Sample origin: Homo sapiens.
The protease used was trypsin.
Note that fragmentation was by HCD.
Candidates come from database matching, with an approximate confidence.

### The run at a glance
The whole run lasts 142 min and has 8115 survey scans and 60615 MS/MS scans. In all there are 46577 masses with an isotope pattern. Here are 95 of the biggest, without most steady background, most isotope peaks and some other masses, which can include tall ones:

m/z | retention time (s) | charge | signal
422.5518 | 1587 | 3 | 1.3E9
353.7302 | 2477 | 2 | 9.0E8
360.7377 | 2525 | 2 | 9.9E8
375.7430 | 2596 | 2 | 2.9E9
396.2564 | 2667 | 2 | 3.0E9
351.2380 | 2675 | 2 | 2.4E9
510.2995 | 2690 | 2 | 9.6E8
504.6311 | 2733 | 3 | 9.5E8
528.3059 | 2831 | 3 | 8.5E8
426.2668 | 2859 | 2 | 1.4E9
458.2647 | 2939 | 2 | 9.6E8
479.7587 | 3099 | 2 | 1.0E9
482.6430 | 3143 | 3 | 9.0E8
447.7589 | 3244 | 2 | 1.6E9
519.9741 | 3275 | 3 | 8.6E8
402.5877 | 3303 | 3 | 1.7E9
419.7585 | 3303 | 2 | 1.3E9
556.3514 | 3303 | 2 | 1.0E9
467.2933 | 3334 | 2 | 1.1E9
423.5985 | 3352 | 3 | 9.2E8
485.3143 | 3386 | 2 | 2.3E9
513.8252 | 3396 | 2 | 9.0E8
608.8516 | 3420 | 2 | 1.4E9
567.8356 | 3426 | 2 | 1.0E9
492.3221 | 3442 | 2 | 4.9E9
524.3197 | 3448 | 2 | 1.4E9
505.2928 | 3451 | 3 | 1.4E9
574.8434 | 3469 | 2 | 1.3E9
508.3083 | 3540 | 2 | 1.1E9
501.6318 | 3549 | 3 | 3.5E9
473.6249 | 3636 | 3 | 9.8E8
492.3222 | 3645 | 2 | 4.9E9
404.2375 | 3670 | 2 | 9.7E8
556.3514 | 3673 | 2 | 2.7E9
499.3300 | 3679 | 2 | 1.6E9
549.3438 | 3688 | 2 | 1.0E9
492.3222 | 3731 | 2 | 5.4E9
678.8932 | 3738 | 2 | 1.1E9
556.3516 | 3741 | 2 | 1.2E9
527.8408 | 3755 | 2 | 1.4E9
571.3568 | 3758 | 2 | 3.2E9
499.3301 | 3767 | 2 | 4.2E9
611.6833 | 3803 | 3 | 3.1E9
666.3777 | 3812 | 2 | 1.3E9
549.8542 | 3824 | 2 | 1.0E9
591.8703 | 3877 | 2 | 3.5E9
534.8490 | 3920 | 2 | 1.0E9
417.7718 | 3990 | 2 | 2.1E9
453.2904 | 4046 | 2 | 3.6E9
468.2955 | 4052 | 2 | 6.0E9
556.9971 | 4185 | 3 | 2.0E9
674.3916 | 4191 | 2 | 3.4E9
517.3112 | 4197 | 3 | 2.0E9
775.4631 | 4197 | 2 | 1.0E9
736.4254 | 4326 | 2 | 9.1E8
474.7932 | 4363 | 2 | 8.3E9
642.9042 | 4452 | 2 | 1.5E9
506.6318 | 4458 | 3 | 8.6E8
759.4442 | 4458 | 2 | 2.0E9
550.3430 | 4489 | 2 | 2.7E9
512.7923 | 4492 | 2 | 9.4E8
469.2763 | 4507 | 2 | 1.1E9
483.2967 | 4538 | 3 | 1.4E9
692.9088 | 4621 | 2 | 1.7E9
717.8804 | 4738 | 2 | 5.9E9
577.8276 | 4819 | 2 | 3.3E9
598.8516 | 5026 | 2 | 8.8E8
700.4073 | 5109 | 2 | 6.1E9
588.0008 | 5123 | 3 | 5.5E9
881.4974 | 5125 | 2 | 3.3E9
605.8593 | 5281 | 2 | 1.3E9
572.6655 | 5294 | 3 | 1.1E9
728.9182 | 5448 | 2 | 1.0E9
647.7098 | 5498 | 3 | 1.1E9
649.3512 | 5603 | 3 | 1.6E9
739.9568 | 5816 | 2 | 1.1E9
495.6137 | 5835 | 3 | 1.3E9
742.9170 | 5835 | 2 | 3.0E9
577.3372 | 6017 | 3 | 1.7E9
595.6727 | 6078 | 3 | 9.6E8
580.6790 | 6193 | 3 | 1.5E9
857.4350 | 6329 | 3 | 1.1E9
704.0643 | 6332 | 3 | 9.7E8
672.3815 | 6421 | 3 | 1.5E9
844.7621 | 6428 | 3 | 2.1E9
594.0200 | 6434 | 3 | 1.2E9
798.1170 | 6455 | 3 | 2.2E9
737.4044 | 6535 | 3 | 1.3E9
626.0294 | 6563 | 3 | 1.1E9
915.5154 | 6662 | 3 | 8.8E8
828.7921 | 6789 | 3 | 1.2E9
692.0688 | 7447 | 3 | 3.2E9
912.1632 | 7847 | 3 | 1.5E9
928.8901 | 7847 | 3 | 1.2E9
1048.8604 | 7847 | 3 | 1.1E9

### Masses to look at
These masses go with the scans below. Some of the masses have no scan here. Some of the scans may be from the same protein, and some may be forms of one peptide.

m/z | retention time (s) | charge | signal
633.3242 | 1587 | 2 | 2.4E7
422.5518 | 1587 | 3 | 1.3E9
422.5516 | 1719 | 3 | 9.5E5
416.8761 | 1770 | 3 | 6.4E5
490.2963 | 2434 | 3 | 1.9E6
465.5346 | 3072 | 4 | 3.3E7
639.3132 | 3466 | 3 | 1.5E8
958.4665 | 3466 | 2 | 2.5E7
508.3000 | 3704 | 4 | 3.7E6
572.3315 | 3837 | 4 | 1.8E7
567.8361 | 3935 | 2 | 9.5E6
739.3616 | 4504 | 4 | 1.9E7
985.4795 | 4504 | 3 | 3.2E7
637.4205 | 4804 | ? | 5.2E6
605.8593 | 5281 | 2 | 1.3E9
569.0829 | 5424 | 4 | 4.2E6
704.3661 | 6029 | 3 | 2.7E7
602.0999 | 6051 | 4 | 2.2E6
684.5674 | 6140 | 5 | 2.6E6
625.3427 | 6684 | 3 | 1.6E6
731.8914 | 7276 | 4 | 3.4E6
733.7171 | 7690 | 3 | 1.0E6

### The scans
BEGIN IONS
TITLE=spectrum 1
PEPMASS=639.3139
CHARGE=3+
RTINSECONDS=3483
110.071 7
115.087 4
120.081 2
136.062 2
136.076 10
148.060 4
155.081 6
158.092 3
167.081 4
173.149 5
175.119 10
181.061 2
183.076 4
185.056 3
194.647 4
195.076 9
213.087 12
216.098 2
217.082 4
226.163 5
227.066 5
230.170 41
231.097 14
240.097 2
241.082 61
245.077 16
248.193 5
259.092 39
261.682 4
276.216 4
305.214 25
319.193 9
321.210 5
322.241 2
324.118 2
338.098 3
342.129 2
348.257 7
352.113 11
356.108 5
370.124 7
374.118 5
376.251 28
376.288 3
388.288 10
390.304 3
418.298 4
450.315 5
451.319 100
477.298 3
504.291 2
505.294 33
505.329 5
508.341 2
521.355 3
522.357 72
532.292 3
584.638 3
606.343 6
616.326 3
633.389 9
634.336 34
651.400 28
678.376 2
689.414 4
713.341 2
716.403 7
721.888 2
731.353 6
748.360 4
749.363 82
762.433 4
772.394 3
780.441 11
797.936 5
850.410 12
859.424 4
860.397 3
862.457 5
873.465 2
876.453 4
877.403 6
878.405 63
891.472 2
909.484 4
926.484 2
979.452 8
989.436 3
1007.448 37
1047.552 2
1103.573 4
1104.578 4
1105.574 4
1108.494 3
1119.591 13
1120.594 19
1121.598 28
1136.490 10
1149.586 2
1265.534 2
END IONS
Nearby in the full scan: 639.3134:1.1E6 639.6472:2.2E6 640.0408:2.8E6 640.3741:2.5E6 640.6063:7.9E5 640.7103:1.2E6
First choice: [+304.2071]-AEEDEEEEEAK[+304.2071]
Confidence: 0.99
From: Troponin T, cardiac muscle (TNNT2, P45379)
Fragment annotation: 217.082 -> int. ED-CO; 226.163 -> y1++; 227.066 -> int. ED-H2O; 231.097 -> int. EE-CO; 241.082 -> int. EE-H2O; 245.077 -> int. ED; 259.092 -> int. EE; 261.682 -> y2++; 305.214 -> intact tag; 348.257 -> a1; 356.108 -> int. EED-H2O; 374.118 -> int. EED; 376.251 -> b1; 451.319 -> y1; 477.298 -> a2; 505.294 -> b2; 505.329 -> y2-NH3; 522.357 -> y2; 606.343 -> a3; 616.326 -> b3-H2O; 633.389 -> y3-H2O; 634.336 -> b3; 651.400 -> y3; 731.353 -> b4-H2O; 749.363 -> b4; 762.433 -> y4-H2O; 780.441 -> y4; 850.410 -> a5; 860.397 -> b5-H2O; 878.405 -> b5; 891.472 -> y5-H2O; 909.484 -> y5; 979.452 -> a6; 989.436 -> b6-H2O; 1007.448 -> b6; 1108.494 -> a7; 1136.490 -> b7; 1265.534 -> b8

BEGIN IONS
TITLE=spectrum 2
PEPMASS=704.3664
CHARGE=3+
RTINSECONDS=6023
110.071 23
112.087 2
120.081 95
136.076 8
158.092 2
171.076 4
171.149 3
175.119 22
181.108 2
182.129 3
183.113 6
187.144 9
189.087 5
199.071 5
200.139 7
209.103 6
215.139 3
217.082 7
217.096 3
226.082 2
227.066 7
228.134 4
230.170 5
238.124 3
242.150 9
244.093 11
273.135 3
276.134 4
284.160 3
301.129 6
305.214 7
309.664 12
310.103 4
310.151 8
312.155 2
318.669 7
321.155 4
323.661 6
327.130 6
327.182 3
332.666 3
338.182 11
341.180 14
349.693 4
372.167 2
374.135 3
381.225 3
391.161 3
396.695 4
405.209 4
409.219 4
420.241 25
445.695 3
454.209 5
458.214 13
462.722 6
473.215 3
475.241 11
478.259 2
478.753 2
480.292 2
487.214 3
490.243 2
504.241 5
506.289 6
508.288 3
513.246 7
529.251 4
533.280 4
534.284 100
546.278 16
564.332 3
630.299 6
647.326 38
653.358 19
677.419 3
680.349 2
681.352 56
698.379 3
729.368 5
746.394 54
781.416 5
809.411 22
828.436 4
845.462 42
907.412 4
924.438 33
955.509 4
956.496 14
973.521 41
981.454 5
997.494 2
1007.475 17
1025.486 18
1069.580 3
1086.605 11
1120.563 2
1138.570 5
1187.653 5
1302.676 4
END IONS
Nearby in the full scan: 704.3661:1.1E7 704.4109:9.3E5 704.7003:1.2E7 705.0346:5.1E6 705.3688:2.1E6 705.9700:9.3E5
First choice: [+304.2071]-DNFQDTLQVVTAHYR
Confidence: 0.99
From: Endothelin-converting enzyme 1 (ECE1, P42892)
Fragment annotation: 110.071 -> Imm-H; 112.087 -> Imm-R-NH3; 120.081 -> Imm-F; 136.076 -> Imm-Y; 158.092 -> y1-NH3; 175.119 -> y1; 181.108 -> int. AH-CO; 187.144 -> int. TL-CO; 189.087 -> int. DT-CO; 199.071 -> int. DT-H2O; 200.139 -> int. QV-CO; 209.103 -> int. AH; 215.139 -> int. TL; 217.082 -> int. DT; 228.134 -> int. QV; 238.124 -> y3++; 242.150 -> int. LQ; 244.093 -> int. QD; 273.135 -> int. HY-CO; 276.134 -> int. FQ; 301.129 -> int. HY; 305.214 -> intact tag; 310.151 -> int. TAH; 321.155 -> y2-NH3; 338.182 -> y2; 372.167 -> int. AHY; 391.161 -> int. FQD; 409.219 -> int. VTAH; 420.241 -> b1; 458.214 -> y3-NH3; 473.215 -> int. TAHY; 475.241 -> y3; 478.259 -> y8-H2O++; 478.753 -> y8-NH3++; 506.289 -> a2; 529.251 -> y4-NH3; 534.284 -> b2; 546.278 -> y4; 630.299 -> y5-NH3; 647.326 -> y5; 653.358 -> a3; 681.352 -> b3; 729.368 -> y6-NH3; 746.394 -> y6; 781.416 -> a4; 809.411 -> b4; 828.436 -> y7-NH3; 845.462 -> y7; 907.412 -> b5-NH3; 924.438 -> b5; 955.509 -> y8-H2O; 956.496 -> y8-NH3; 973.521 -> y8; 997.494 -> a6; 1007.475 -> b6-H2O; 1025.486 -> b6; 1069.580 -> y9-NH3; 1086.605 -> y9; 1120.563 -> b7-H2O; 1138.570 -> b7; 1187.653 -> y10; 1302.676 -> y11

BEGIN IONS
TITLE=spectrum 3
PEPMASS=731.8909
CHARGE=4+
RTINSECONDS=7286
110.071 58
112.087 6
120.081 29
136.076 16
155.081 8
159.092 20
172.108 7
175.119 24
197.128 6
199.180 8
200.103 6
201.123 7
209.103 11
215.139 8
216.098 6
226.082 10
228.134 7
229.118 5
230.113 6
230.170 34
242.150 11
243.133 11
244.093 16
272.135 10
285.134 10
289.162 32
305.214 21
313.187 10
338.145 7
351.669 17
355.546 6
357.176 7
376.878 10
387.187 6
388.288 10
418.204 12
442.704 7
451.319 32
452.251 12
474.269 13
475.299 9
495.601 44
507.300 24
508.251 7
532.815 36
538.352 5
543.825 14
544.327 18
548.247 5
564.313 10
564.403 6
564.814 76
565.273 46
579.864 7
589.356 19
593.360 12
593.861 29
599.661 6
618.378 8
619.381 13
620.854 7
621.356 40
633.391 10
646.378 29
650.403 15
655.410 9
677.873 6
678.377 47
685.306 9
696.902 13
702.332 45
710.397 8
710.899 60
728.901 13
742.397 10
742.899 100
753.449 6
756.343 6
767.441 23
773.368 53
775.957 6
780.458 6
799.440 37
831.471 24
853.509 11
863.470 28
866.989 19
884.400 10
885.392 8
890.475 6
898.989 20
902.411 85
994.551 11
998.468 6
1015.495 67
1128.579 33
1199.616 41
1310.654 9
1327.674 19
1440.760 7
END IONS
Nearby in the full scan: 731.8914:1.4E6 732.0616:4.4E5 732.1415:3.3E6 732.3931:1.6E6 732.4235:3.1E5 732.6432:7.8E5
First choice: [+304.2071]-M[+15.9949]EK[+304.2071]DLNELQALIEAHFENR
Confidence: 0.99
From: Troponin T, cardiac muscle (TNNT2, P45379)
Fragment annotation: 110.071 -> Imm-H; 112.087 -> Imm-R-NH3; 120.081 -> Imm-F; 172.108 -> int. QA-CO; 175.119 -> y1; 200.103 -> int. QA; 201.123 -> int. DL-CO; 209.103 -> int. AH; 215.139 -> int. EL-CO; 216.098 -> int. NE-CO; 226.082 -> int. NE-H2O; 228.134 -> int. LN; 229.118 -> int. DL; 242.150 -> int. LQ; 243.133 -> int. EL; 244.093 -> int. NE; 272.135 -> y2-NH3; 285.134 -> int. HF; 289.162 -> y2; 305.214 -> intact tag; 313.187 -> int. LQA; 338.145 -> int. EAH; 351.669 -> y5++; 357.176 -> int. LNE; 387.187 -> y6++; 418.204 -> y3; 442.704 -> y7-H2O++; 452.251 -> b1; 507.300 -> b3++; 508.251 -> y8++; 548.247 -> y4-NH3; 564.814 -> b4++; 565.273 -> y4; 621.356 -> b5++; 678.377 -> b6++; 685.306 -> y5-NH3; 702.332 -> y5; 742.899 -> b7++; 756.343 -> y6-NH3; 773.368 -> y6; 799.440 -> b8++; 863.470 -> b9++; 884.400 -> y7-H2O; 885.392 -> y7-NH3; 890.475 -> b10-NH3++; 898.989 -> b10++; 902.411 -> y7; 998.468 -> y8-NH3; 1015.495 -> y8; 1128.579 -> y9; 1199.616 -> y10; 1310.654 -> y11-NH3; 1327.674 -> y11; 1440.760 -> y12

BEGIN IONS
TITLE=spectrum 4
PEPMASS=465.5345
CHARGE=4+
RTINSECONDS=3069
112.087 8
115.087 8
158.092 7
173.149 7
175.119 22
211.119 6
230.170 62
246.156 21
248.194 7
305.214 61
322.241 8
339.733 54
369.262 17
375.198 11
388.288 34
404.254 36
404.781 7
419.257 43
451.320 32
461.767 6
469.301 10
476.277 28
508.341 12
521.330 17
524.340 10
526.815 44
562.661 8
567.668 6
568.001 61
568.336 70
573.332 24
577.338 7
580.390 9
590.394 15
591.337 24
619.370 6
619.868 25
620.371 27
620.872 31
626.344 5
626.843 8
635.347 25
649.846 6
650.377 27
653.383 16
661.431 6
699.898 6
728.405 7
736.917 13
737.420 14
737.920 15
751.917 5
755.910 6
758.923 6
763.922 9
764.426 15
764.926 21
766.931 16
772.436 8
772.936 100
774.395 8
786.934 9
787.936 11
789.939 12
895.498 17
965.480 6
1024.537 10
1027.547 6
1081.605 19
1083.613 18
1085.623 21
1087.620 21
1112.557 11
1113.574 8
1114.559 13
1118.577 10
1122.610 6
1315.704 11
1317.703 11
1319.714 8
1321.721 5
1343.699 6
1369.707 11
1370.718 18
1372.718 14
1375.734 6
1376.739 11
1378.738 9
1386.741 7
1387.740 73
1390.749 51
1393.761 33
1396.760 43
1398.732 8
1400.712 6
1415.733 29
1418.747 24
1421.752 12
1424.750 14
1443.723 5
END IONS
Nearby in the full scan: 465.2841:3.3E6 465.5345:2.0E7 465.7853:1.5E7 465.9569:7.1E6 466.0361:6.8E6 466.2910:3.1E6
First choice: [+304.2071]-K[+304.2071]AEDEARK[+304.2071]
Confidence: 0.90
From: Troponin T, cardiac muscle (TNNT2, P45379)
Fragment annotation: 112.087 -> Imm-R-NH3; 305.214 -> intact tag; 339.733 -> y3++; 369.262 -> b1++; 404.254 -> y4++; 404.781 -> b2++; 451.320 -> y1; 461.767 -> y5++; 469.301 -> b3++; 526.815 -> b4++; 590.394 -> y2-NH3; 591.337 -> b5++; 661.431 -> y3-NH3; 1122.610 -> y7

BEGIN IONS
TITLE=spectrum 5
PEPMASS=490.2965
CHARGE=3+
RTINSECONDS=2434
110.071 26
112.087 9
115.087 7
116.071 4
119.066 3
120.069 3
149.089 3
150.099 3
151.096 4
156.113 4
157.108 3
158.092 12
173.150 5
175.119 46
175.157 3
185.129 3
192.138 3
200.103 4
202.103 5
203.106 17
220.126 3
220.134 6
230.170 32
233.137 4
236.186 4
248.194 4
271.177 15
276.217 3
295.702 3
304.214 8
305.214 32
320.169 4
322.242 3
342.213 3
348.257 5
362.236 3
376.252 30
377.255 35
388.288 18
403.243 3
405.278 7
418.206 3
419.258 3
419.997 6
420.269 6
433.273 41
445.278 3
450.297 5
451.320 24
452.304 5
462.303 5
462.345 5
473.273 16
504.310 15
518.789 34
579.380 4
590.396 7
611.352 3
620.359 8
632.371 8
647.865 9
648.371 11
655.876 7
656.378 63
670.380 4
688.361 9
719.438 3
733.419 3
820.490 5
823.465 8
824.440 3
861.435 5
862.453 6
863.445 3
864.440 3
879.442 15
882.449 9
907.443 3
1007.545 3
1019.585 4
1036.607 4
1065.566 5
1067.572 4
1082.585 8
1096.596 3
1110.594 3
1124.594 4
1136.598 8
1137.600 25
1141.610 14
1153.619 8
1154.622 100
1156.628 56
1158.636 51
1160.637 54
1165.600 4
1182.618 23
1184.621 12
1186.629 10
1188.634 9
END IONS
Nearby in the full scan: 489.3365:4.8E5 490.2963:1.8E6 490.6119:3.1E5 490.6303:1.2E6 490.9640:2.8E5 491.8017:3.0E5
First choice: [+304.2071]-QAQTERK[+304.2071]
Confidence: 0.90
From: Troponin T, cardiac muscle (TNNT2, P45379)
Fragment annotation: 112.087 -> Imm-R-NH3; 295.702 -> y2-NH3++; 304.214 -> y2++; 305.214 -> intact tag; 405.278 -> a1; 419.258 -> y4++; 433.273 -> b1; 451.320 -> y1; 504.310 -> b2; 590.396 -> y2-NH3; 632.371 -> b3; 719.438 -> y3-NH3; 733.419 -> b4; 820.490 -> y4-NH3; 862.453 -> b5; 1019.585 -> y6-NH3; 1036.607 -> y6

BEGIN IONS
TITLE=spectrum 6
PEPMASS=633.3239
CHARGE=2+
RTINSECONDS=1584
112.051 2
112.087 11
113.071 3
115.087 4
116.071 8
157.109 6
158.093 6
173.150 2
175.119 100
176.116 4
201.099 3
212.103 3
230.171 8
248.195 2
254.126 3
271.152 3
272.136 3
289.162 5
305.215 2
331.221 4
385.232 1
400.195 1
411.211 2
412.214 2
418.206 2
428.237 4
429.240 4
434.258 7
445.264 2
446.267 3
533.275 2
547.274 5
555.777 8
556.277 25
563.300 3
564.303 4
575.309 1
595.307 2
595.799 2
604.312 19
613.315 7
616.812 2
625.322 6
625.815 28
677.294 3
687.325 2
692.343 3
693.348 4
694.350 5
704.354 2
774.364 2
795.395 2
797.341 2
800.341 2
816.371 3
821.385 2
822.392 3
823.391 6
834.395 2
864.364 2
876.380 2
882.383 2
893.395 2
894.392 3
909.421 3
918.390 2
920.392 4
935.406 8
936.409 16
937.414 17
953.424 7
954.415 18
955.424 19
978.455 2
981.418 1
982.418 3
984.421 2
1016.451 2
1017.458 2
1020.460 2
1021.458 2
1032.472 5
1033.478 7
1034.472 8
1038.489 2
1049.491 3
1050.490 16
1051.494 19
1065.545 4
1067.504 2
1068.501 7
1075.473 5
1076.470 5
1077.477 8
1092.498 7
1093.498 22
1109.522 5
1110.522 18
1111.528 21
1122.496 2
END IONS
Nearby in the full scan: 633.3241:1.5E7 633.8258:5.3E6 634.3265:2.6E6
First choice: [+304.2071]-EEEENRR
Confidence: 0.95
From: Troponin T, cardiac muscle (TNNT2, P45379)
Fragment annotation: 112.087 -> Imm-R-NH3; 157.109 -> y1-H2O; 158.093 -> y1-NH3; 175.119 -> y1; 305.215 -> intact tag; 331.221 -> y2; 400.195 -> int. ENR; 428.237 -> y3-NH3; 434.258 -> b1; 445.264 -> y3; 563.300 -> b2; 692.343 -> b3; 821.385 -> b4

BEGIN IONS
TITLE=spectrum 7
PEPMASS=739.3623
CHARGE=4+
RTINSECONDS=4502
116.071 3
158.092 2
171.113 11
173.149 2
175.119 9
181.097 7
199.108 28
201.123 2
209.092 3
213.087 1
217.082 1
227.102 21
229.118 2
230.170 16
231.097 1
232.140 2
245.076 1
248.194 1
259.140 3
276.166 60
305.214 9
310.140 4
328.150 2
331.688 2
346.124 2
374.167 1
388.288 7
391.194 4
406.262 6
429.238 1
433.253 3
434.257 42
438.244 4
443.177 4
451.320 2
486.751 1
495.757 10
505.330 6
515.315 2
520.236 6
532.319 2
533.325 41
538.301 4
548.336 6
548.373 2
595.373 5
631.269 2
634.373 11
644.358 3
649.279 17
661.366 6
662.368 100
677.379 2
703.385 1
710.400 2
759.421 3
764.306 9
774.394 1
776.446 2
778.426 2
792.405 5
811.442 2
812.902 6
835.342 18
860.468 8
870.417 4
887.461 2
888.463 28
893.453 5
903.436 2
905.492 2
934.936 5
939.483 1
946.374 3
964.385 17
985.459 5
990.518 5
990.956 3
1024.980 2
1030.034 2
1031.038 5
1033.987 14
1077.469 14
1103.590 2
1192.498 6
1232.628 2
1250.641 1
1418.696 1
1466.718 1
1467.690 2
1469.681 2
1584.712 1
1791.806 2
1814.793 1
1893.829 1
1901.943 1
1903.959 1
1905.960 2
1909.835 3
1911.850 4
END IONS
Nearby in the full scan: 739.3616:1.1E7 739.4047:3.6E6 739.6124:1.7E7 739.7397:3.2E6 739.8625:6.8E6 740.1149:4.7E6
First choice: [+304.2071]-EVEPEPTEDK[+304.2071]DLEADEEDTR
Confidence: 0.99
From: Eukaryotic translation initiation factor 2 subunit 2 (EIF2S2, P20042)
Fragment annotation: 158.092 -> y1-NH3; 171.113 -> int. PT-CO; 175.119 -> y1; 181.097 -> int. PT-H2O; 199.108 -> int. PT; 201.123 -> int. VE-CO; 209.092 -> int. EP-H2O; 213.087 -> int. TE-H2O; 217.082 -> int. DT; 227.102 -> int. EP; 229.118 -> int. VE; 231.097 -> int. TE; 245.076 -> int. ED; 259.140 -> y2-NH3; 276.166 -> y2; 305.214 -> intact tag; 310.140 -> int. EPT-H2O; 328.150 -> int. EPT; 346.124 -> int. TED; 374.167 -> y3-NH3; 391.194 -> y3; 406.262 -> a1; 434.257 -> b1; 443.177 -> int. PTED; 505.330 -> a2; 515.315 -> b2-H2O; 520.236 -> y4; 533.325 -> b2; 548.336 -> int. DK[+304.2071]; 631.269 -> y5-H2O; 634.373 -> a3; 644.358 -> b3-H2O; 649.279 -> y5; 662.368 -> b3; 677.379 -> int. EDK[+304.2071]; 759.421 -> b4; 764.306 -> y6; 776.446 -> int. DK[+304.2071]DL; 778.426 -> int. TEDK[+304.2071]; 792.405 -> int. EDK[+304.2071]D; 812.902 -> y11++; 835.342 -> y7; 860.468 -> a5; 870.417 -> y12++; 888.463 -> b5; 934.936 -> y13++; 939.483 -> b11++; 946.374 -> y8-H2O; 964.385 -> y8; 985.459 -> y14++; 1024.980 -> y15-H2O++; 1033.987 -> y15++; 1077.469 -> y9; 1192.498 -> y10

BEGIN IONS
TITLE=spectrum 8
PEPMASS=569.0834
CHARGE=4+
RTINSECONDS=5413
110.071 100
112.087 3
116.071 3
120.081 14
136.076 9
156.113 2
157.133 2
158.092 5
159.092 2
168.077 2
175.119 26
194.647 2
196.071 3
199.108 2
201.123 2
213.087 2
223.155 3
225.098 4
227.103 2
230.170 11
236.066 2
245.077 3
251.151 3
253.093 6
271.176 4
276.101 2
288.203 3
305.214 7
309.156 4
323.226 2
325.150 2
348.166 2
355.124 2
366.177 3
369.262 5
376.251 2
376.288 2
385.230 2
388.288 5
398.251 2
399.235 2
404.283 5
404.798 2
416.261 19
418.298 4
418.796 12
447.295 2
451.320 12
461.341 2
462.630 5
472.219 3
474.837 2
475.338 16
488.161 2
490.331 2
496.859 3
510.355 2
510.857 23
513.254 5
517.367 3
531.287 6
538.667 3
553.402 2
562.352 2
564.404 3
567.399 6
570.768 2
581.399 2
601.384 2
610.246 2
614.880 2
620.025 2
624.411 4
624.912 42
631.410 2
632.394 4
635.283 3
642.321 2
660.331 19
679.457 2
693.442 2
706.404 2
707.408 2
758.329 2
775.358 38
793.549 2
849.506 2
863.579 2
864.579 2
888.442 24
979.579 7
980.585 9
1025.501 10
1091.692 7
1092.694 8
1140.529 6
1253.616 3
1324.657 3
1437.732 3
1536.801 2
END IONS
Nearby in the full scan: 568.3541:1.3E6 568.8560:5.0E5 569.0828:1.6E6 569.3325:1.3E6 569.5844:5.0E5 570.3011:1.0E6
First choice: [+304.2071]-K[+304.2071]VLAIDHLN[+0.9840]EDQLR
Confidence: 0.99
From: Troponin T, cardiac muscle (TNNT2, P45379)
Fragment annotation: 110.071 -> Imm-H; 112.087 -> Imm-R-NH3; 158.092 -> y1-NH3; 175.119 -> y1; 223.155 -> int. HL-CO; 225.098 -> int. DH-CO; 245.077 -> int. N[+0.9840]E; 251.151 -> int. HL; 253.093 -> int. DH; 271.176 -> y2-NH3; 288.203 -> y2; 305.214 -> intact tag; 366.177 -> int. IDH; 369.262 -> b1++; 398.251 -> y3-H2O; 399.235 -> y3-NH3; 416.261 -> y3; 418.796 -> b2++; 462.630 -> b7+++; 475.338 -> b3++; 488.161 -> int. N[+0.9840]EDQ; 510.857 -> b4++; 513.254 -> y8++; 531.287 -> y4; 538.667 -> b9+++; 567.399 -> b5++; 570.768 -> y9++; 620.025 -> b11+++; 624.912 -> b6++; 642.321 -> y5-H2O; 660.331 -> y5; 693.442 -> b7++; 758.329 -> y6-NH3; 775.358 -> y6; 888.442 -> y7; 1025.501 -> y8; 1140.529 -> y9; 1253.616 -> y10; 1324.657 -> y11; 1437.732 -> y12; 1536.801 -> y13

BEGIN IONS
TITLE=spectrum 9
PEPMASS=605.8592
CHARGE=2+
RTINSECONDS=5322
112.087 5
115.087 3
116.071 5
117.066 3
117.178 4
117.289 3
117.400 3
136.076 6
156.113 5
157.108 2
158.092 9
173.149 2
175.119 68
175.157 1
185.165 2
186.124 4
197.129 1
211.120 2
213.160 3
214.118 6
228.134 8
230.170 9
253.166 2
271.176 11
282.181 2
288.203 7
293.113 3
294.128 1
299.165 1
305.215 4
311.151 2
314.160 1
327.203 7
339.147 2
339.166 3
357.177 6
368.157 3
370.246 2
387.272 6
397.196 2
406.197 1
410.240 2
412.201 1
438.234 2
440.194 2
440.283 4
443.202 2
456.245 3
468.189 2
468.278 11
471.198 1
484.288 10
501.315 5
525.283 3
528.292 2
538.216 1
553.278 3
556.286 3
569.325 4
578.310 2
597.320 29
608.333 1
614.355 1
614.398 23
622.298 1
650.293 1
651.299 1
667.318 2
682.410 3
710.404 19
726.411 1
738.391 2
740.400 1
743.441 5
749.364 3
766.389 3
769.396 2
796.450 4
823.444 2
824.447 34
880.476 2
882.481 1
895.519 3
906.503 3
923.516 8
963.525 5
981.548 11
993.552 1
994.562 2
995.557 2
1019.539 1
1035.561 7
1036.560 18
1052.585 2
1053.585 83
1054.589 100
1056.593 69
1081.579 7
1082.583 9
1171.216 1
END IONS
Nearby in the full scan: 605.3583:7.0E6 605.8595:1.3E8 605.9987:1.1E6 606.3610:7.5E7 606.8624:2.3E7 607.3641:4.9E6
First choice: [+304.2071]-YEINVLR
Confidence: 0.99
From: Troponin T, cardiac muscle (TNNT2, P45379) (or a close relative)
Fragment annotation: 112.087 -> Imm-R-NH3; 136.076 -> Imm-Y; 157.108 -> y1-H2O; 158.092 -> y1-NH3; 175.119 -> y1; 271.176 -> y2-NH3; 288.203 -> y2; 305.215 -> intact tag; 327.203 -> int. INV; 339.166 -> int. EIN-H2O; 357.177 -> int. EIN; 370.246 -> y3-NH3; 387.272 -> y3; 440.283 -> a1; 456.245 -> int. EINV; 468.278 -> b1; 484.288 -> y4-NH3; 501.315 -> y4; 569.325 -> a2; 597.320 -> b2; 614.398 -> y5; 682.410 -> a3; 710.404 -> b3; 726.411 -> y6-NH3; 743.441 -> y6; 796.450 -> a4; 824.447 -> b4; 895.519 -> a5; 923.516 -> b5

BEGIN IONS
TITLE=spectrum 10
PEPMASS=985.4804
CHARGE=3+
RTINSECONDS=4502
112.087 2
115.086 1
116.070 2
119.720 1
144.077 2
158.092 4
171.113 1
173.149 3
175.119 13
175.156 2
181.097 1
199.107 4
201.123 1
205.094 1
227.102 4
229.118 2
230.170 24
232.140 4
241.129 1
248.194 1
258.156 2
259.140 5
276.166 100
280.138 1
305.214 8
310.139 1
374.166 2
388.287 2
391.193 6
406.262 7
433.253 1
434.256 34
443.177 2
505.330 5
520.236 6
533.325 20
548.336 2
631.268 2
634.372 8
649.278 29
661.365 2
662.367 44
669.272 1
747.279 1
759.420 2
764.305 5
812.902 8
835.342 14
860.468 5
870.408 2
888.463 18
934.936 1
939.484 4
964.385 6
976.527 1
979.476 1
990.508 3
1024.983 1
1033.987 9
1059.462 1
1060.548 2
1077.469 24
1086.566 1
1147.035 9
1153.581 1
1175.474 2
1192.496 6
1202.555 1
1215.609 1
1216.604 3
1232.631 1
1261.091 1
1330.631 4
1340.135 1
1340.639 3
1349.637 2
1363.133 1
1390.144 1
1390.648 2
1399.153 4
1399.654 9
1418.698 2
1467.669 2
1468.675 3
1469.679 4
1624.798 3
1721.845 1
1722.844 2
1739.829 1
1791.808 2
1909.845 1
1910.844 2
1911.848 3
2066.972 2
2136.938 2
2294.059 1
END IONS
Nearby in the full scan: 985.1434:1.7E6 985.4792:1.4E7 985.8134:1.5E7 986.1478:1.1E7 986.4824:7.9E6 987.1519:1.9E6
Same neutral mass as scan 7, in a different charge state and at about the same time. Shared peaks include scan 7's y7, y8, y9, y10, y11++, y12++, y13++ and y15++.
First choice: [+304.2071]-EVEPEPTEDK[+304.2071]DLEADEEDTR
Confidence: 0.99
From: Eukaryotic translation initiation factor 2 subunit 2 (EIF2S2, P20042)
Fragment annotation: 112.087 -> Imm-R-NH3; 158.092 -> y1-NH3; 171.113 -> int. PT-CO; 175.119 -> y1; 181.097 -> int. PT-H2O; 199.107 -> int. PT; 201.123 -> int. VE-CO; 227.102 -> int. EP; 229.118 -> int. VE; 258.156 -> y2-H2O; 259.140 -> y2-NH3; 276.166 -> y2; 305.214 -> intact tag; 374.166 -> y3-NH3; 391.193 -> y3; 406.262 -> a1; 434.256 -> b1; 443.177 -> int. PTED; 505.330 -> a2; 520.236 -> y4; 533.325 -> b2; 548.336 -> int. DK[+304.2071]; 631.268 -> y5-H2O; 634.372 -> a3; 649.278 -> y5; 662.367 -> b3; 669.272 -> int. PEPTED; 747.279 -> y6-NH3; 759.420 -> b4; 764.305 -> y6; 812.902 -> y11++; 835.342 -> y7; 860.468 -> a5; 870.408 -> y12++; 888.463 -> b5; 934.936 -> y13++; 939.484 -> b11++; 964.385 -> y8; 979.476 -> prec-H2O+++; 990.508 -> int. PTEDK[+304.2071]D; 1024.983 -> y15-H2O++; 1033.987 -> y15++; 1059.462 -> y9-H2O; 1060.548 -> b13++; 1077.469 -> y9; 1086.566 -> b7; 1147.035 -> y17++; 1153.581 -> b15++; 1175.474 -> y10-NH3; 1192.496 -> y10; 1202.555 -> y18-H2O++; 1215.609 -> b8; 1261.091 -> y19++; 1330.631 -> b9; 1340.135 -> b18++; 1340.639 -> b18++ isotope; 1390.648 -> b19++; 1624.798 -> y11; 1739.829 -> y12; 2066.972 -> y15

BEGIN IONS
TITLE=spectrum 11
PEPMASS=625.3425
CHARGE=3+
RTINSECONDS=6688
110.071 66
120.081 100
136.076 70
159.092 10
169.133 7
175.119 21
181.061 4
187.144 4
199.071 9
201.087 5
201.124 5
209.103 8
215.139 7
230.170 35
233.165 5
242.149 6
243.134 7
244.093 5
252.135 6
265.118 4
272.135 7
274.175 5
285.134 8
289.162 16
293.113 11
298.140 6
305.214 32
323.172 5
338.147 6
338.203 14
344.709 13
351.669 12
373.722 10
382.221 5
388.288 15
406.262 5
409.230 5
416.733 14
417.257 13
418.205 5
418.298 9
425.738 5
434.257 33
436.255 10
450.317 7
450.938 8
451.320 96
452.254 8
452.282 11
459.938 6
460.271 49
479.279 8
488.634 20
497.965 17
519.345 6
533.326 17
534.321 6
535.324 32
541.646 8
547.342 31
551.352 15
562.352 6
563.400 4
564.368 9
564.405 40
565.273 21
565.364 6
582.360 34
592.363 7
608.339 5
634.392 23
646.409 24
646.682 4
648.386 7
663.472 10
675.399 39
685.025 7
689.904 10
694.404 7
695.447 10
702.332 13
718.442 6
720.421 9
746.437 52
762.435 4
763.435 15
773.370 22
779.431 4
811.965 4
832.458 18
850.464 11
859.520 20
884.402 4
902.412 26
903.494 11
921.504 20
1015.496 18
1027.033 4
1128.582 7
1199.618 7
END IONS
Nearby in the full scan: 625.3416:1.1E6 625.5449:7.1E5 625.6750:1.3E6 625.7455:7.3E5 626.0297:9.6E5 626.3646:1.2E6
Against scan 3, this peptide measures about 1050.53 Da lighter. Shared peaks include that scan's y4, y5, y5++, y6, y7, y8, y9 and y10.
First choice: [+304.2071]-ELQALIEAHFENR
Confidence: 0.99
From: Troponin T, cardiac muscle (TNNT2, P45379)
Fragment annotation: 110.071 -> Imm-H; 120.081 -> Imm-F; 175.119 -> y1; 272.135 -> y2-NH3; 289.162 -> y2; 305.214 -> intact tag; 338.147 -> int. EAH; 351.669 -> y5++; 406.262 -> a1; 418.205 -> y3; 434.257 -> b1; 519.345 -> a2; 547.342 -> b2; 565.273 -> y4; 675.399 -> b3; 702.332 -> y5; 718.442 -> a4; 746.437 -> b4; 773.370 -> y6; 859.520 -> b5; 884.402 -> y7-H2O; 902.412 -> y7; 1015.496 -> y8; 1128.582 -> y9; 1199.618 -> y10

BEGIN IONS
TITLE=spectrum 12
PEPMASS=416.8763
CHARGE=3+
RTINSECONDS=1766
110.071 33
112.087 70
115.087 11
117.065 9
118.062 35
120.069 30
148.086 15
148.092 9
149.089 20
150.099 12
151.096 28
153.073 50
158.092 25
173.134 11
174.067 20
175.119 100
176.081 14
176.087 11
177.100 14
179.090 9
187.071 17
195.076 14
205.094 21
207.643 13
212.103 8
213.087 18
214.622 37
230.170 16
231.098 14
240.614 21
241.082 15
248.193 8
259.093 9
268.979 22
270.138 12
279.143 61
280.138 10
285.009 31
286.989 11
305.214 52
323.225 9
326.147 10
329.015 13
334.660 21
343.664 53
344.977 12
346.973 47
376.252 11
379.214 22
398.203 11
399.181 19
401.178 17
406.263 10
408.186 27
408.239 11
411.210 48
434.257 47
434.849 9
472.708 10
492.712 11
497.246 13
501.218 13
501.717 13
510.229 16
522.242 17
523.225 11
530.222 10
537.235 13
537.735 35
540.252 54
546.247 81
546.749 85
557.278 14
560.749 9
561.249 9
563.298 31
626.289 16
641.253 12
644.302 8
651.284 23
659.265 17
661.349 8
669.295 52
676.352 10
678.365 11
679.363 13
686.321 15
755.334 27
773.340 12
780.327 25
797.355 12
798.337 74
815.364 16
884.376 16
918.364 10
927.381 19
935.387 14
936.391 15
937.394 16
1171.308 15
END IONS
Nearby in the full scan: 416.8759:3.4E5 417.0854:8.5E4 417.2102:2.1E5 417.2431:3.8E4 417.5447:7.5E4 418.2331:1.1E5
Against scan 6, this peptide measures about 17.03 Da lighter. Shared peaks include that scan's b1, b2 and y1.
First choice: [+304.2071]-EEEEN[-17.0265]RR
Confidence: 0.75
Alternative assignments: another sequence or form [0.25]
From: Troponin T, cardiac muscle (TNNT2, P45379), if the peptide is right
Fragment annotation: 112.087 -> Imm-R-NH3; 158.092 -> y1-NH3; 175.119 -> y1; 214.622 -> y3++; 270.138 -> y4-H2O++; 279.143 -> y4++; 305.214 -> intact tag; 334.660 -> y5-H2O++; 343.664 -> y5++; 399.181 -> y6-H2O++; 406.263 -> a1; 408.186 -> y6++; 411.210 -> y3-NH3; 434.257 -> b1; 540.252 -> y4-NH3; 557.278 -> y4; 563.298 -> b2; 669.295 -> y5-NH3; 686.321 -> y5; 797.355 -> y6-H2O; 798.337 -> y6-NH3; 815.364 -> y6

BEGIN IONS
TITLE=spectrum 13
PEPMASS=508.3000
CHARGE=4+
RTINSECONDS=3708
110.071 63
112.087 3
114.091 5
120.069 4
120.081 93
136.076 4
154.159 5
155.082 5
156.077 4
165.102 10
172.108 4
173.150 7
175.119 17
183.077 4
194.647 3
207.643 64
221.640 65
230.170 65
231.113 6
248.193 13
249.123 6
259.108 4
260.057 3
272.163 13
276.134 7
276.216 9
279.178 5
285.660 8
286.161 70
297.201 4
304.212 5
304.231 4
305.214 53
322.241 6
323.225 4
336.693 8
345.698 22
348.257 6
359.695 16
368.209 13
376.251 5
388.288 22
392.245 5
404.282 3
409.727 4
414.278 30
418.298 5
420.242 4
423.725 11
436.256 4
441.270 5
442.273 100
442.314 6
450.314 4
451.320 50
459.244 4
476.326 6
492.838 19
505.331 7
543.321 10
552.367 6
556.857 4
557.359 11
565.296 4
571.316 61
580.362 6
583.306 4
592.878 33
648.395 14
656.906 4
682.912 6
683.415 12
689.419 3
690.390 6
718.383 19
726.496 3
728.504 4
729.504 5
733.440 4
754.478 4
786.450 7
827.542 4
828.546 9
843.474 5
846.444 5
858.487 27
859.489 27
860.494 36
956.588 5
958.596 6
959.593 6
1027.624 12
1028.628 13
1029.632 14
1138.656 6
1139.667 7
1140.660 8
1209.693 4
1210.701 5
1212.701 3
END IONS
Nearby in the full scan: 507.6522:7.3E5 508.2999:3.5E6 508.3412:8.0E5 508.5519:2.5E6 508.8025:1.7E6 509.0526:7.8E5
First choice: [+304.2071]-HEFQAETK[+304.2071]K[+304.2071]
Confidence: 0.99
From: Heat shock protein 75 kDa, mitochondrial (TRAP1, Q12931)
Fragment annotation: 110.071 -> Imm-H; 120.081 -> Imm-F; 221.640 -> b1++; 276.134 -> int. FQ; 286.161 -> b2++; 305.214 -> intact tag; 359.695 -> b3++; 414.278 -> a1; 423.725 -> b4++; 442.273 -> b1; 442.314 -> y2++; 451.320 -> y1; 459.244 -> b5++; 492.838 -> y3++; 543.321 -> a2; 557.359 -> y4++; 571.316 -> b2; 592.878 -> y5++; 648.395 -> y6-NH3++; 656.906 -> y6++; 690.390 -> a3; 718.383 -> b3; 786.450 -> y8-NH3++; 846.444 -> b4

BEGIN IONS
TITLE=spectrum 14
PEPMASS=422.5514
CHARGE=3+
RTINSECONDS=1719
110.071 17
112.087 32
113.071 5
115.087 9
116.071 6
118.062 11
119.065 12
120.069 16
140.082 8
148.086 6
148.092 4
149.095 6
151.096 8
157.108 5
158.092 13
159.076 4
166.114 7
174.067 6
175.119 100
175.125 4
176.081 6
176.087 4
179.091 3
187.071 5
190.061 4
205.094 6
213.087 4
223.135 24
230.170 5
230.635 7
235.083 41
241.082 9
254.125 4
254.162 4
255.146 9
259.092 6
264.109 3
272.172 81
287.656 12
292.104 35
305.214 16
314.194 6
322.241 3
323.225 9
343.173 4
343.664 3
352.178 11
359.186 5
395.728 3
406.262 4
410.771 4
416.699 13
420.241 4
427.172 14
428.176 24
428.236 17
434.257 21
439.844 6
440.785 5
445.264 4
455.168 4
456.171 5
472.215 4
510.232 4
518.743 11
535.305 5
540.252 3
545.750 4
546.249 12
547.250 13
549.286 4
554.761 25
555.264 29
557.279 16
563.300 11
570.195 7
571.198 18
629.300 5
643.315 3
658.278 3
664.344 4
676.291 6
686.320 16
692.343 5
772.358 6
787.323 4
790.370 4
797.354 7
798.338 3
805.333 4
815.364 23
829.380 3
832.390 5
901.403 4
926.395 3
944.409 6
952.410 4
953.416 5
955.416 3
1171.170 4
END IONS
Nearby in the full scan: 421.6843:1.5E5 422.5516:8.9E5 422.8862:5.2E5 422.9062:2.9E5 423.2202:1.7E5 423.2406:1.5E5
The same neutral mass as scan 6, in a different charge state, but 2 min later. Recurring here: scan 6's b1, b2, b3, y1 and y3.
First choice: [+304.2071]-EEEENRR
Confidence: 0.99
From: Troponin T, cardiac muscle (TNNT2, P45379)
Fragment annotation: 112.087 -> Imm-R-NH3; 157.108 -> y1-H2O; 158.092 -> y1-NH3; 166.114 -> y2++; 175.119 -> y1; 223.135 -> y3++; 287.656 -> y4++; 305.214 -> intact tag; 314.194 -> y2-NH3; 343.173 -> y5-H2O++; 343.664 -> y5-NH3++; 352.178 -> y5++; 406.262 -> a1; 416.699 -> y6++; 428.236 -> y3-NH3; 434.257 -> b1; 445.264 -> y3; 535.305 -> a2; 557.279 -> y4-NH3; 563.300 -> b2; 664.344 -> a3; 686.320 -> y5-NH3; 692.343 -> b3; 815.364 -> y6-NH3; 832.390 -> y6

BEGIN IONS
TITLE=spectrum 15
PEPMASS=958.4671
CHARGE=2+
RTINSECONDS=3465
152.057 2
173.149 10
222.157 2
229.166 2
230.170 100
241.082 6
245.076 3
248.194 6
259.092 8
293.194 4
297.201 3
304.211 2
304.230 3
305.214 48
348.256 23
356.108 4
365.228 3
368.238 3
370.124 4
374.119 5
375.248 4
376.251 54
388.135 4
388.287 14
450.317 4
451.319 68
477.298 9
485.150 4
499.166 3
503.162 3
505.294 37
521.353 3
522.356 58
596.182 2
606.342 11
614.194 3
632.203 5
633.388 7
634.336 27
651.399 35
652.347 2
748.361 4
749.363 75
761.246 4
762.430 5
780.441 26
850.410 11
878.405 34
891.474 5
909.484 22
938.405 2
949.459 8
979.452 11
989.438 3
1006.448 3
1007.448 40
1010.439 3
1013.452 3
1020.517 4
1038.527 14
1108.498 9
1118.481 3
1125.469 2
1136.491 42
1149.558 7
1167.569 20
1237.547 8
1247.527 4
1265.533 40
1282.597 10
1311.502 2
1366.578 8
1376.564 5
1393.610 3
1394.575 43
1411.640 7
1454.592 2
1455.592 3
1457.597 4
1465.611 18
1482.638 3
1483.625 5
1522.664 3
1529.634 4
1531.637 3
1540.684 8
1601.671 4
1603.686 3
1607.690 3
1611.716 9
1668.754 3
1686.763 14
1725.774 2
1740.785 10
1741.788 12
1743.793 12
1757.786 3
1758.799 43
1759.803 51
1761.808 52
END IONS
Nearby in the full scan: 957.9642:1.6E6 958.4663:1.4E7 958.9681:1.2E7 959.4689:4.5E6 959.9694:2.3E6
The same neutral mass as scan 1, in a different charge state and at about the same time. Recurring here: that scan's b6, b7, b8, y1, y2, y3, y4 and y5.
First choice: [+304.2071]-AEEDEEEEEAK[+304.2071]
Confidence: 0.99
From: Troponin T, cardiac muscle (TNNT2, P45379)
Fragment annotation: 241.082 -> int. EE-H2O; 245.076 -> int. ED; 259.092 -> int. EE; 305.214 -> intact tag; 348.256 -> a1; 356.108 -> int. EED-H2O; 370.124 -> int. EEE-H2O; 374.119 -> int. EED; 376.251 -> b1; 388.135 -> int. EEE; 451.319 -> y1; 477.298 -> a2; 503.162 -> int. EEDE; 505.294 -> b2; 522.356 -> y2; 606.342 -> a3; 633.388 -> y3-H2O; 634.336 -> b3; 651.399 -> y3; 749.363 -> b4; 762.430 -> y4-H2O; 780.441 -> y4; 850.410 -> a5; 878.405 -> b5; 891.474 -> y5-H2O; 909.484 -> y5; 949.459 -> prec-H2O++; 979.452 -> a6; 989.438 -> b6-H2O; 1007.448 -> b6; 1020.517 -> y6-H2O; 1038.527 -> y6; 1108.498 -> a7; 1118.481 -> b7-H2O; 1136.491 -> b7; 1149.558 -> y7-H2O; 1167.569 -> y7; 1247.527 -> b8-H2O; 1265.533 -> b8; 1282.597 -> y8; 1366.578 -> a9; 1376.564 -> b9-H2O; 1394.575 -> b9; 1411.640 -> y9; 1465.611 -> b10; 1522.664 -> y10-H2O; 1540.684 -> y10

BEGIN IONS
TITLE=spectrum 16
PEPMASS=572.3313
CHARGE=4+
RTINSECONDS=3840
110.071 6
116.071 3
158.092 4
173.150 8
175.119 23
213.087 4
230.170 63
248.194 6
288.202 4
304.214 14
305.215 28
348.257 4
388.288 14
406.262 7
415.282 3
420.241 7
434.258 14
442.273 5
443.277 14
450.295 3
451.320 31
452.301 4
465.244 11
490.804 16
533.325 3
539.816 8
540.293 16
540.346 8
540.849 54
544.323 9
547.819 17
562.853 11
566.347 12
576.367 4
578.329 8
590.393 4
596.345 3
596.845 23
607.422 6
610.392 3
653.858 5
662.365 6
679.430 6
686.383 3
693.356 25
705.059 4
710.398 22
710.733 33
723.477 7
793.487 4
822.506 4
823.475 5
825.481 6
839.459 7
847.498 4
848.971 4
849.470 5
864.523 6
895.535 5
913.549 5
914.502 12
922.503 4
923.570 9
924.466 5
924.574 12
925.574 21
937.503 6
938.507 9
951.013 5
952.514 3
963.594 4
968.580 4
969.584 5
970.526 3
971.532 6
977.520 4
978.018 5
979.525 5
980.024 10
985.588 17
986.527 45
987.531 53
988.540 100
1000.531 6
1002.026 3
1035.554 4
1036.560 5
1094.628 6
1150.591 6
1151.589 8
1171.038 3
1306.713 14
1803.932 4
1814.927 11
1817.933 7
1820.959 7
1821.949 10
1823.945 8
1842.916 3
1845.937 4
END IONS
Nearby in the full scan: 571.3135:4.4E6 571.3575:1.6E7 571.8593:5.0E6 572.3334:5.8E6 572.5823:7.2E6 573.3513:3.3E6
First choice: [+304.2071]-EK[+304.2071]NPDMVAGEK[+304.2071]R
Confidence: 0.99
From: Eukaryotic translation initiation factor 2 subunit 2 (EIF2S2, P20042)
Fragment annotation: 158.092 -> y1-NH3; 175.119 -> y1; 304.214 -> y2++; 305.215 -> intact tag; 406.262 -> a1; 434.258 -> b1; 490.804 -> b3++; 547.819 -> y7++; 590.393 -> y2-NH3; 596.845 -> b5++; 607.422 -> y2; 653.858 -> y9++; 662.365 -> b6++; 793.487 -> y4; 847.498 -> y5-NH3; 864.523 -> y5; 963.594 -> y6; 1094.628 -> y7; 1306.713 -> y9

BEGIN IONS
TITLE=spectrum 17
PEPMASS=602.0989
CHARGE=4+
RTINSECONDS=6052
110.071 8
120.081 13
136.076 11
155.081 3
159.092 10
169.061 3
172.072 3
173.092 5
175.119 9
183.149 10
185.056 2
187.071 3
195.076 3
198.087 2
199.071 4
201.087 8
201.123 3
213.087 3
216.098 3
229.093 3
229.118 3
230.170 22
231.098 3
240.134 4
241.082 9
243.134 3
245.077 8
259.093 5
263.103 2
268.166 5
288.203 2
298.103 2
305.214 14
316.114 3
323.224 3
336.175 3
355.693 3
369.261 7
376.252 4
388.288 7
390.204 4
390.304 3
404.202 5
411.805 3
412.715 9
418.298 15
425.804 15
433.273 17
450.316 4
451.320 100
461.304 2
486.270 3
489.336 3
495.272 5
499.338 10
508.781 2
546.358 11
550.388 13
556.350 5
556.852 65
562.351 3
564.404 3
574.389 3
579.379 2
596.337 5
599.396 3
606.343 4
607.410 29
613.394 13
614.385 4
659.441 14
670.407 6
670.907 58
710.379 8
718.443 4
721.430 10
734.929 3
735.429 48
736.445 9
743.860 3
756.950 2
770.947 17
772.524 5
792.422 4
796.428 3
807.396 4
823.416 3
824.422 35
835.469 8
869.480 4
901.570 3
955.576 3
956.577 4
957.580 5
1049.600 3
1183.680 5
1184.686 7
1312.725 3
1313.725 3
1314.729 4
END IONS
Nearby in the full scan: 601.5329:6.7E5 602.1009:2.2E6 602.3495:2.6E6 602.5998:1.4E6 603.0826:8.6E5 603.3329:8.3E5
First choice: [+304.2071]-K[+304.2071]IFDIDEAEEGVK[+304.2071]
Confidence: 0.99
From: Eukaryotic translation initiation factor 2 subunit 2 (EIF2S2, P20042)
Fragment annotation: 120.081 -> Imm-F; 169.061 -> int. EG-H2O; 173.092 -> int. EA-CO; 187.071 -> int. EG; 201.087 -> int. EA; 201.123 -> int. DI-CO; 229.118 -> int. DI; 231.098 -> int. EE-CO; 241.082 -> int. EE-H2O; 245.077 -> int. DE; 259.093 -> int. EE; 263.103 -> int. FD; 298.103 -> int. DEA-H2O; 305.214 -> intact tag; 316.114 -> int. DEA; 369.261 -> b1++; 425.804 -> b2++; 451.320 -> y1; 499.338 -> b3++; 550.388 -> y2; 556.852 -> b4++; 607.410 -> y3; 613.394 -> b5++; 670.907 -> b6++; 718.443 -> y4-H2O; 735.429 -> b7++; 770.947 -> b8++; 835.469 -> b9++

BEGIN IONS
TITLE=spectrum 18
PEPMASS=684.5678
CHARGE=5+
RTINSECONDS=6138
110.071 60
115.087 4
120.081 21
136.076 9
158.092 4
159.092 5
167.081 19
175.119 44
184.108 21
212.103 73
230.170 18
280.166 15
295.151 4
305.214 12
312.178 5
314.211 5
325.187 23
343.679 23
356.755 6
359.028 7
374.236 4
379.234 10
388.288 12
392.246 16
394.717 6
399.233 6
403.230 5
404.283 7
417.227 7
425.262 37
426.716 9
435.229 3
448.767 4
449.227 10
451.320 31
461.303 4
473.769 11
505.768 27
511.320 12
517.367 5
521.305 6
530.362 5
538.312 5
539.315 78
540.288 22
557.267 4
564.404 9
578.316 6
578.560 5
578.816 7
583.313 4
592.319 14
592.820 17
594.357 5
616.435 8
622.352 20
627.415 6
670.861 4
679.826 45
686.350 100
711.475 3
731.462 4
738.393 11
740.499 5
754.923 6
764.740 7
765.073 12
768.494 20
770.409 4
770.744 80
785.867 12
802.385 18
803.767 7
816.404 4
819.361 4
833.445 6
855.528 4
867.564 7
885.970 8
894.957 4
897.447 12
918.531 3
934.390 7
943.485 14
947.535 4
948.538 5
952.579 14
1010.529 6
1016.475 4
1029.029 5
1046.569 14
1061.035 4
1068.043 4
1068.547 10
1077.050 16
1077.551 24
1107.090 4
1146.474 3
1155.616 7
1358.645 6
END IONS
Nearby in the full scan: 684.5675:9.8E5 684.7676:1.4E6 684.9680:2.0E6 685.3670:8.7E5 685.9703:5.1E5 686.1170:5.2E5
First choice: [+304.2071]-SFM[+15.9949]PNLVPPK[+304.2071]IPDGERVDFDDIHR
Confidence: 0.99
From: Troponin T, cardiac muscle (TNNT2, P45379)
Fragment annotation: 110.071 -> Imm-H; 120.081 -> Imm-F; 158.092 -> y1-NH3; 175.119 -> y1; 184.108 -> int. PN-CO; 212.103 -> int. PN; 295.151 -> y2-NH3; 305.214 -> intact tag; 312.178 -> y2; 325.187 -> int. PNL; 392.246 -> b1; 425.262 -> y3; 511.320 -> a2; 521.305 -> b2-H2O; 530.362 -> int. PK[+304.2071]; 539.315 -> b2; 540.288 -> y4; 622.352 -> b3-CH4SO; 627.415 -> int. PPK[+304.2071]; 679.826 -> y11++; 686.350 -> b3; 738.393 -> y16+++; 740.499 -> int. PPK[+304.2071]I; 770.744 -> y17+++; 785.867 -> y13++; 802.385 -> y6; 803.767 -> y18+++; 833.445 -> b5-CH4SO; 855.528 -> int. PK[+304.2071]IPD; 897.447 -> b5; 952.579 -> int. PPK[+304.2071]IPD; 1010.529 -> b6; 1016.475 -> y8; 1107.090 -> y16++; 1155.616 -> y17++; 1358.645 -> y11

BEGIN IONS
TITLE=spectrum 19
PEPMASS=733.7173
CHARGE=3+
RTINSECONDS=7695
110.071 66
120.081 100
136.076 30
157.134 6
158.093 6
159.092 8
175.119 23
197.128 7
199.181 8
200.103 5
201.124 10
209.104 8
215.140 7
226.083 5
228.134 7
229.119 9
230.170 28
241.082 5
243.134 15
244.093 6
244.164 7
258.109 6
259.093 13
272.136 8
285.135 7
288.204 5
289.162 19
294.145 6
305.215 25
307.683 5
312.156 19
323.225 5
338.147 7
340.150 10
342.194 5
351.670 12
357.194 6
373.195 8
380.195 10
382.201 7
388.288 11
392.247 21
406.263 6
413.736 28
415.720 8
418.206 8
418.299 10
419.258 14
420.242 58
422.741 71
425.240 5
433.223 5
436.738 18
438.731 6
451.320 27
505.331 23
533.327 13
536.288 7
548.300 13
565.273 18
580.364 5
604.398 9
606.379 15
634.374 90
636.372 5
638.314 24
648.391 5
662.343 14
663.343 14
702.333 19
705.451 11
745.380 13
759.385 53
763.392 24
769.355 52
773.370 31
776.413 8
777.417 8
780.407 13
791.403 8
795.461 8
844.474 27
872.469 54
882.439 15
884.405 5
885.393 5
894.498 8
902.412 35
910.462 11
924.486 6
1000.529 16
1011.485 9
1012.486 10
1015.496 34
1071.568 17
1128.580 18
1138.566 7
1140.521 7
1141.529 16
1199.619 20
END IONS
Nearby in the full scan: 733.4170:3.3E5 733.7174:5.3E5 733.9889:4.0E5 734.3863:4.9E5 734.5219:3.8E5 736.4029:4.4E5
Against scan 11, this peptide measures about 325.12 Da heavier. The peaks in common include that scan's y4, y5, y5++, y6, y7, y8, y9 and y10. Shifted by that mass: that scan's b1 to 759.385 (b4 here), b2 to 872.469 (b5 here), b3 to 1000.529 (b6 here), b4 to 1071.568 (b7 here).
First choice: [+304.2071]-DLN[-17.0265]ELQALIEAHFENR
Confidence: 0.75
Alternative assignments: another sequence or form [0.25]
From: Troponin T, cardiac muscle (TNNT2, P45379), if the peptide is right
Fragment annotation: 110.071 -> Imm-H; 120.081 -> Imm-F; 158.093 -> y1-NH3; 175.119 -> y1; 200.103 -> int. QA; 209.104 -> int. AH; 215.140 -> int. EL-CO; 226.083 -> int. EN-H2O; 243.134 -> int. EL; 244.093 -> int. EN; 272.136 -> y2-NH3; 285.135 -> int. HF; 289.162 -> y2; 305.215 -> intact tag; 338.147 -> int. EAH; 340.150 -> int. LN[-17.0265]E; 351.670 -> y5++; 392.247 -> a1; 418.206 -> y3; 420.242 -> b1; 505.331 -> a2; 533.327 -> b2; 565.273 -> y4; 702.333 -> y5; 759.385 -> b4; 773.370 -> y6; 844.474 -> a5; 872.469 -> b5; 884.405 -> y7-H2O; 885.393 -> y7-NH3; 902.412 -> y7; 1000.529 -> b6; 1015.496 -> y8; 1071.568 -> b7; 1128.580 -> y9; 1199.619 -> y10

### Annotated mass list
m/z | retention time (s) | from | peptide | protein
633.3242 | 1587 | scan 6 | [+304.2071]-EEEENRR | TNNT2
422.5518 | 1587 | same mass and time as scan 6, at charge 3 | [+304.2071]-EEEENRR | TNNT2
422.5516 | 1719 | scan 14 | [+304.2071]-EEEENRR | TNNT2
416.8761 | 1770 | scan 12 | [+304.2071]-EEEEN[-17.0265]RR (uncertain) | TNNT2, if the peptide is right
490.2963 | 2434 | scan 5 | [+304.2071]-QAQTERK[+304.2071] | TNNT2
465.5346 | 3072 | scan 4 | [+304.2071]-K[+304.2071]AEDEARK[+304.2071] | TNNT2
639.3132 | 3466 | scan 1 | [+304.2071]-AEEDEEEEEAK[+304.2071] | TNNT2
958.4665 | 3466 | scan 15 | [+304.2071]-AEEDEEEEEAK[+304.2071] | TNNT2
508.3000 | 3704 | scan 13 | [+304.2071]-HEFQAETK[+304.2071]K[+304.2071] | TRAP1
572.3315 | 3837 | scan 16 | [+304.2071]-EK[+304.2071]NPDMVAGEK[+304.2071]R | EIF2S2
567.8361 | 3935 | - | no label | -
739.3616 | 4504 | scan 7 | [+304.2071]-EVEPEPTEDK[+304.2071]DLEADEEDTR | EIF2S2
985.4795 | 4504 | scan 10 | [+304.2071]-EVEPEPTEDK[+304.2071]DLEADEEDTR | EIF2S2
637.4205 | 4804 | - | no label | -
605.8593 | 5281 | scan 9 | [+304.2071]-YEINVLR | TNNT2 (or a close relative)
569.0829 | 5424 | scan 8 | [+304.2071]-K[+304.2071]VLAIDHLN[+0.9840]EDQLR | TNNT2
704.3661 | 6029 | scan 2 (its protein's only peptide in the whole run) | [+304.2071]-DNFQDTLQVVTAHYR | ECE1 (rests on one peptide)
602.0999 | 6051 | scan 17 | [+304.2071]-K[+304.2071]IFDIDEAEEGVK[+304.2071] | EIF2S2
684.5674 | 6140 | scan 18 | [+304.2071]-SFM[+15.9949]PNLVPPK[+304.2071]IPDGERVDFDDIHR | TNNT2
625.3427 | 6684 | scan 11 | [+304.2071]-ELQALIEAHFENR | TNNT2
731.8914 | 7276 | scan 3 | [+304.2071]-M[+15.9949]EK[+304.2071]DLNELQALIEAHFENR | TNNT2
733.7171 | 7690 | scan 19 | [+304.2071]-DLN[-17.0265]ELQALIEAHFENR (uncertain) | TNNT2, if the peptide is right

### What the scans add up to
- Scans 1, 3, 4, 5, 6, 8, 9, 11, 14, 15 and 18: 9 peptides of Troponin T, cardiac muscle (TNNT2, P45379). These scans cover residues 53-63, 79-102, 105-123, 170-184, 201-207, 227-240 and 269-275 of its 298 residues. 1 of the peptides could also come from a close relative. Scans 12 and 19 may belong here too.
- Scans 7, 10, 16 and 17: 3 peptides of Eukaryotic translation initiation factor 2 subunit 2 (EIF2S2, P20042). These scans cover residues 43-62, 87-99 and 189-200 of its 333 residues.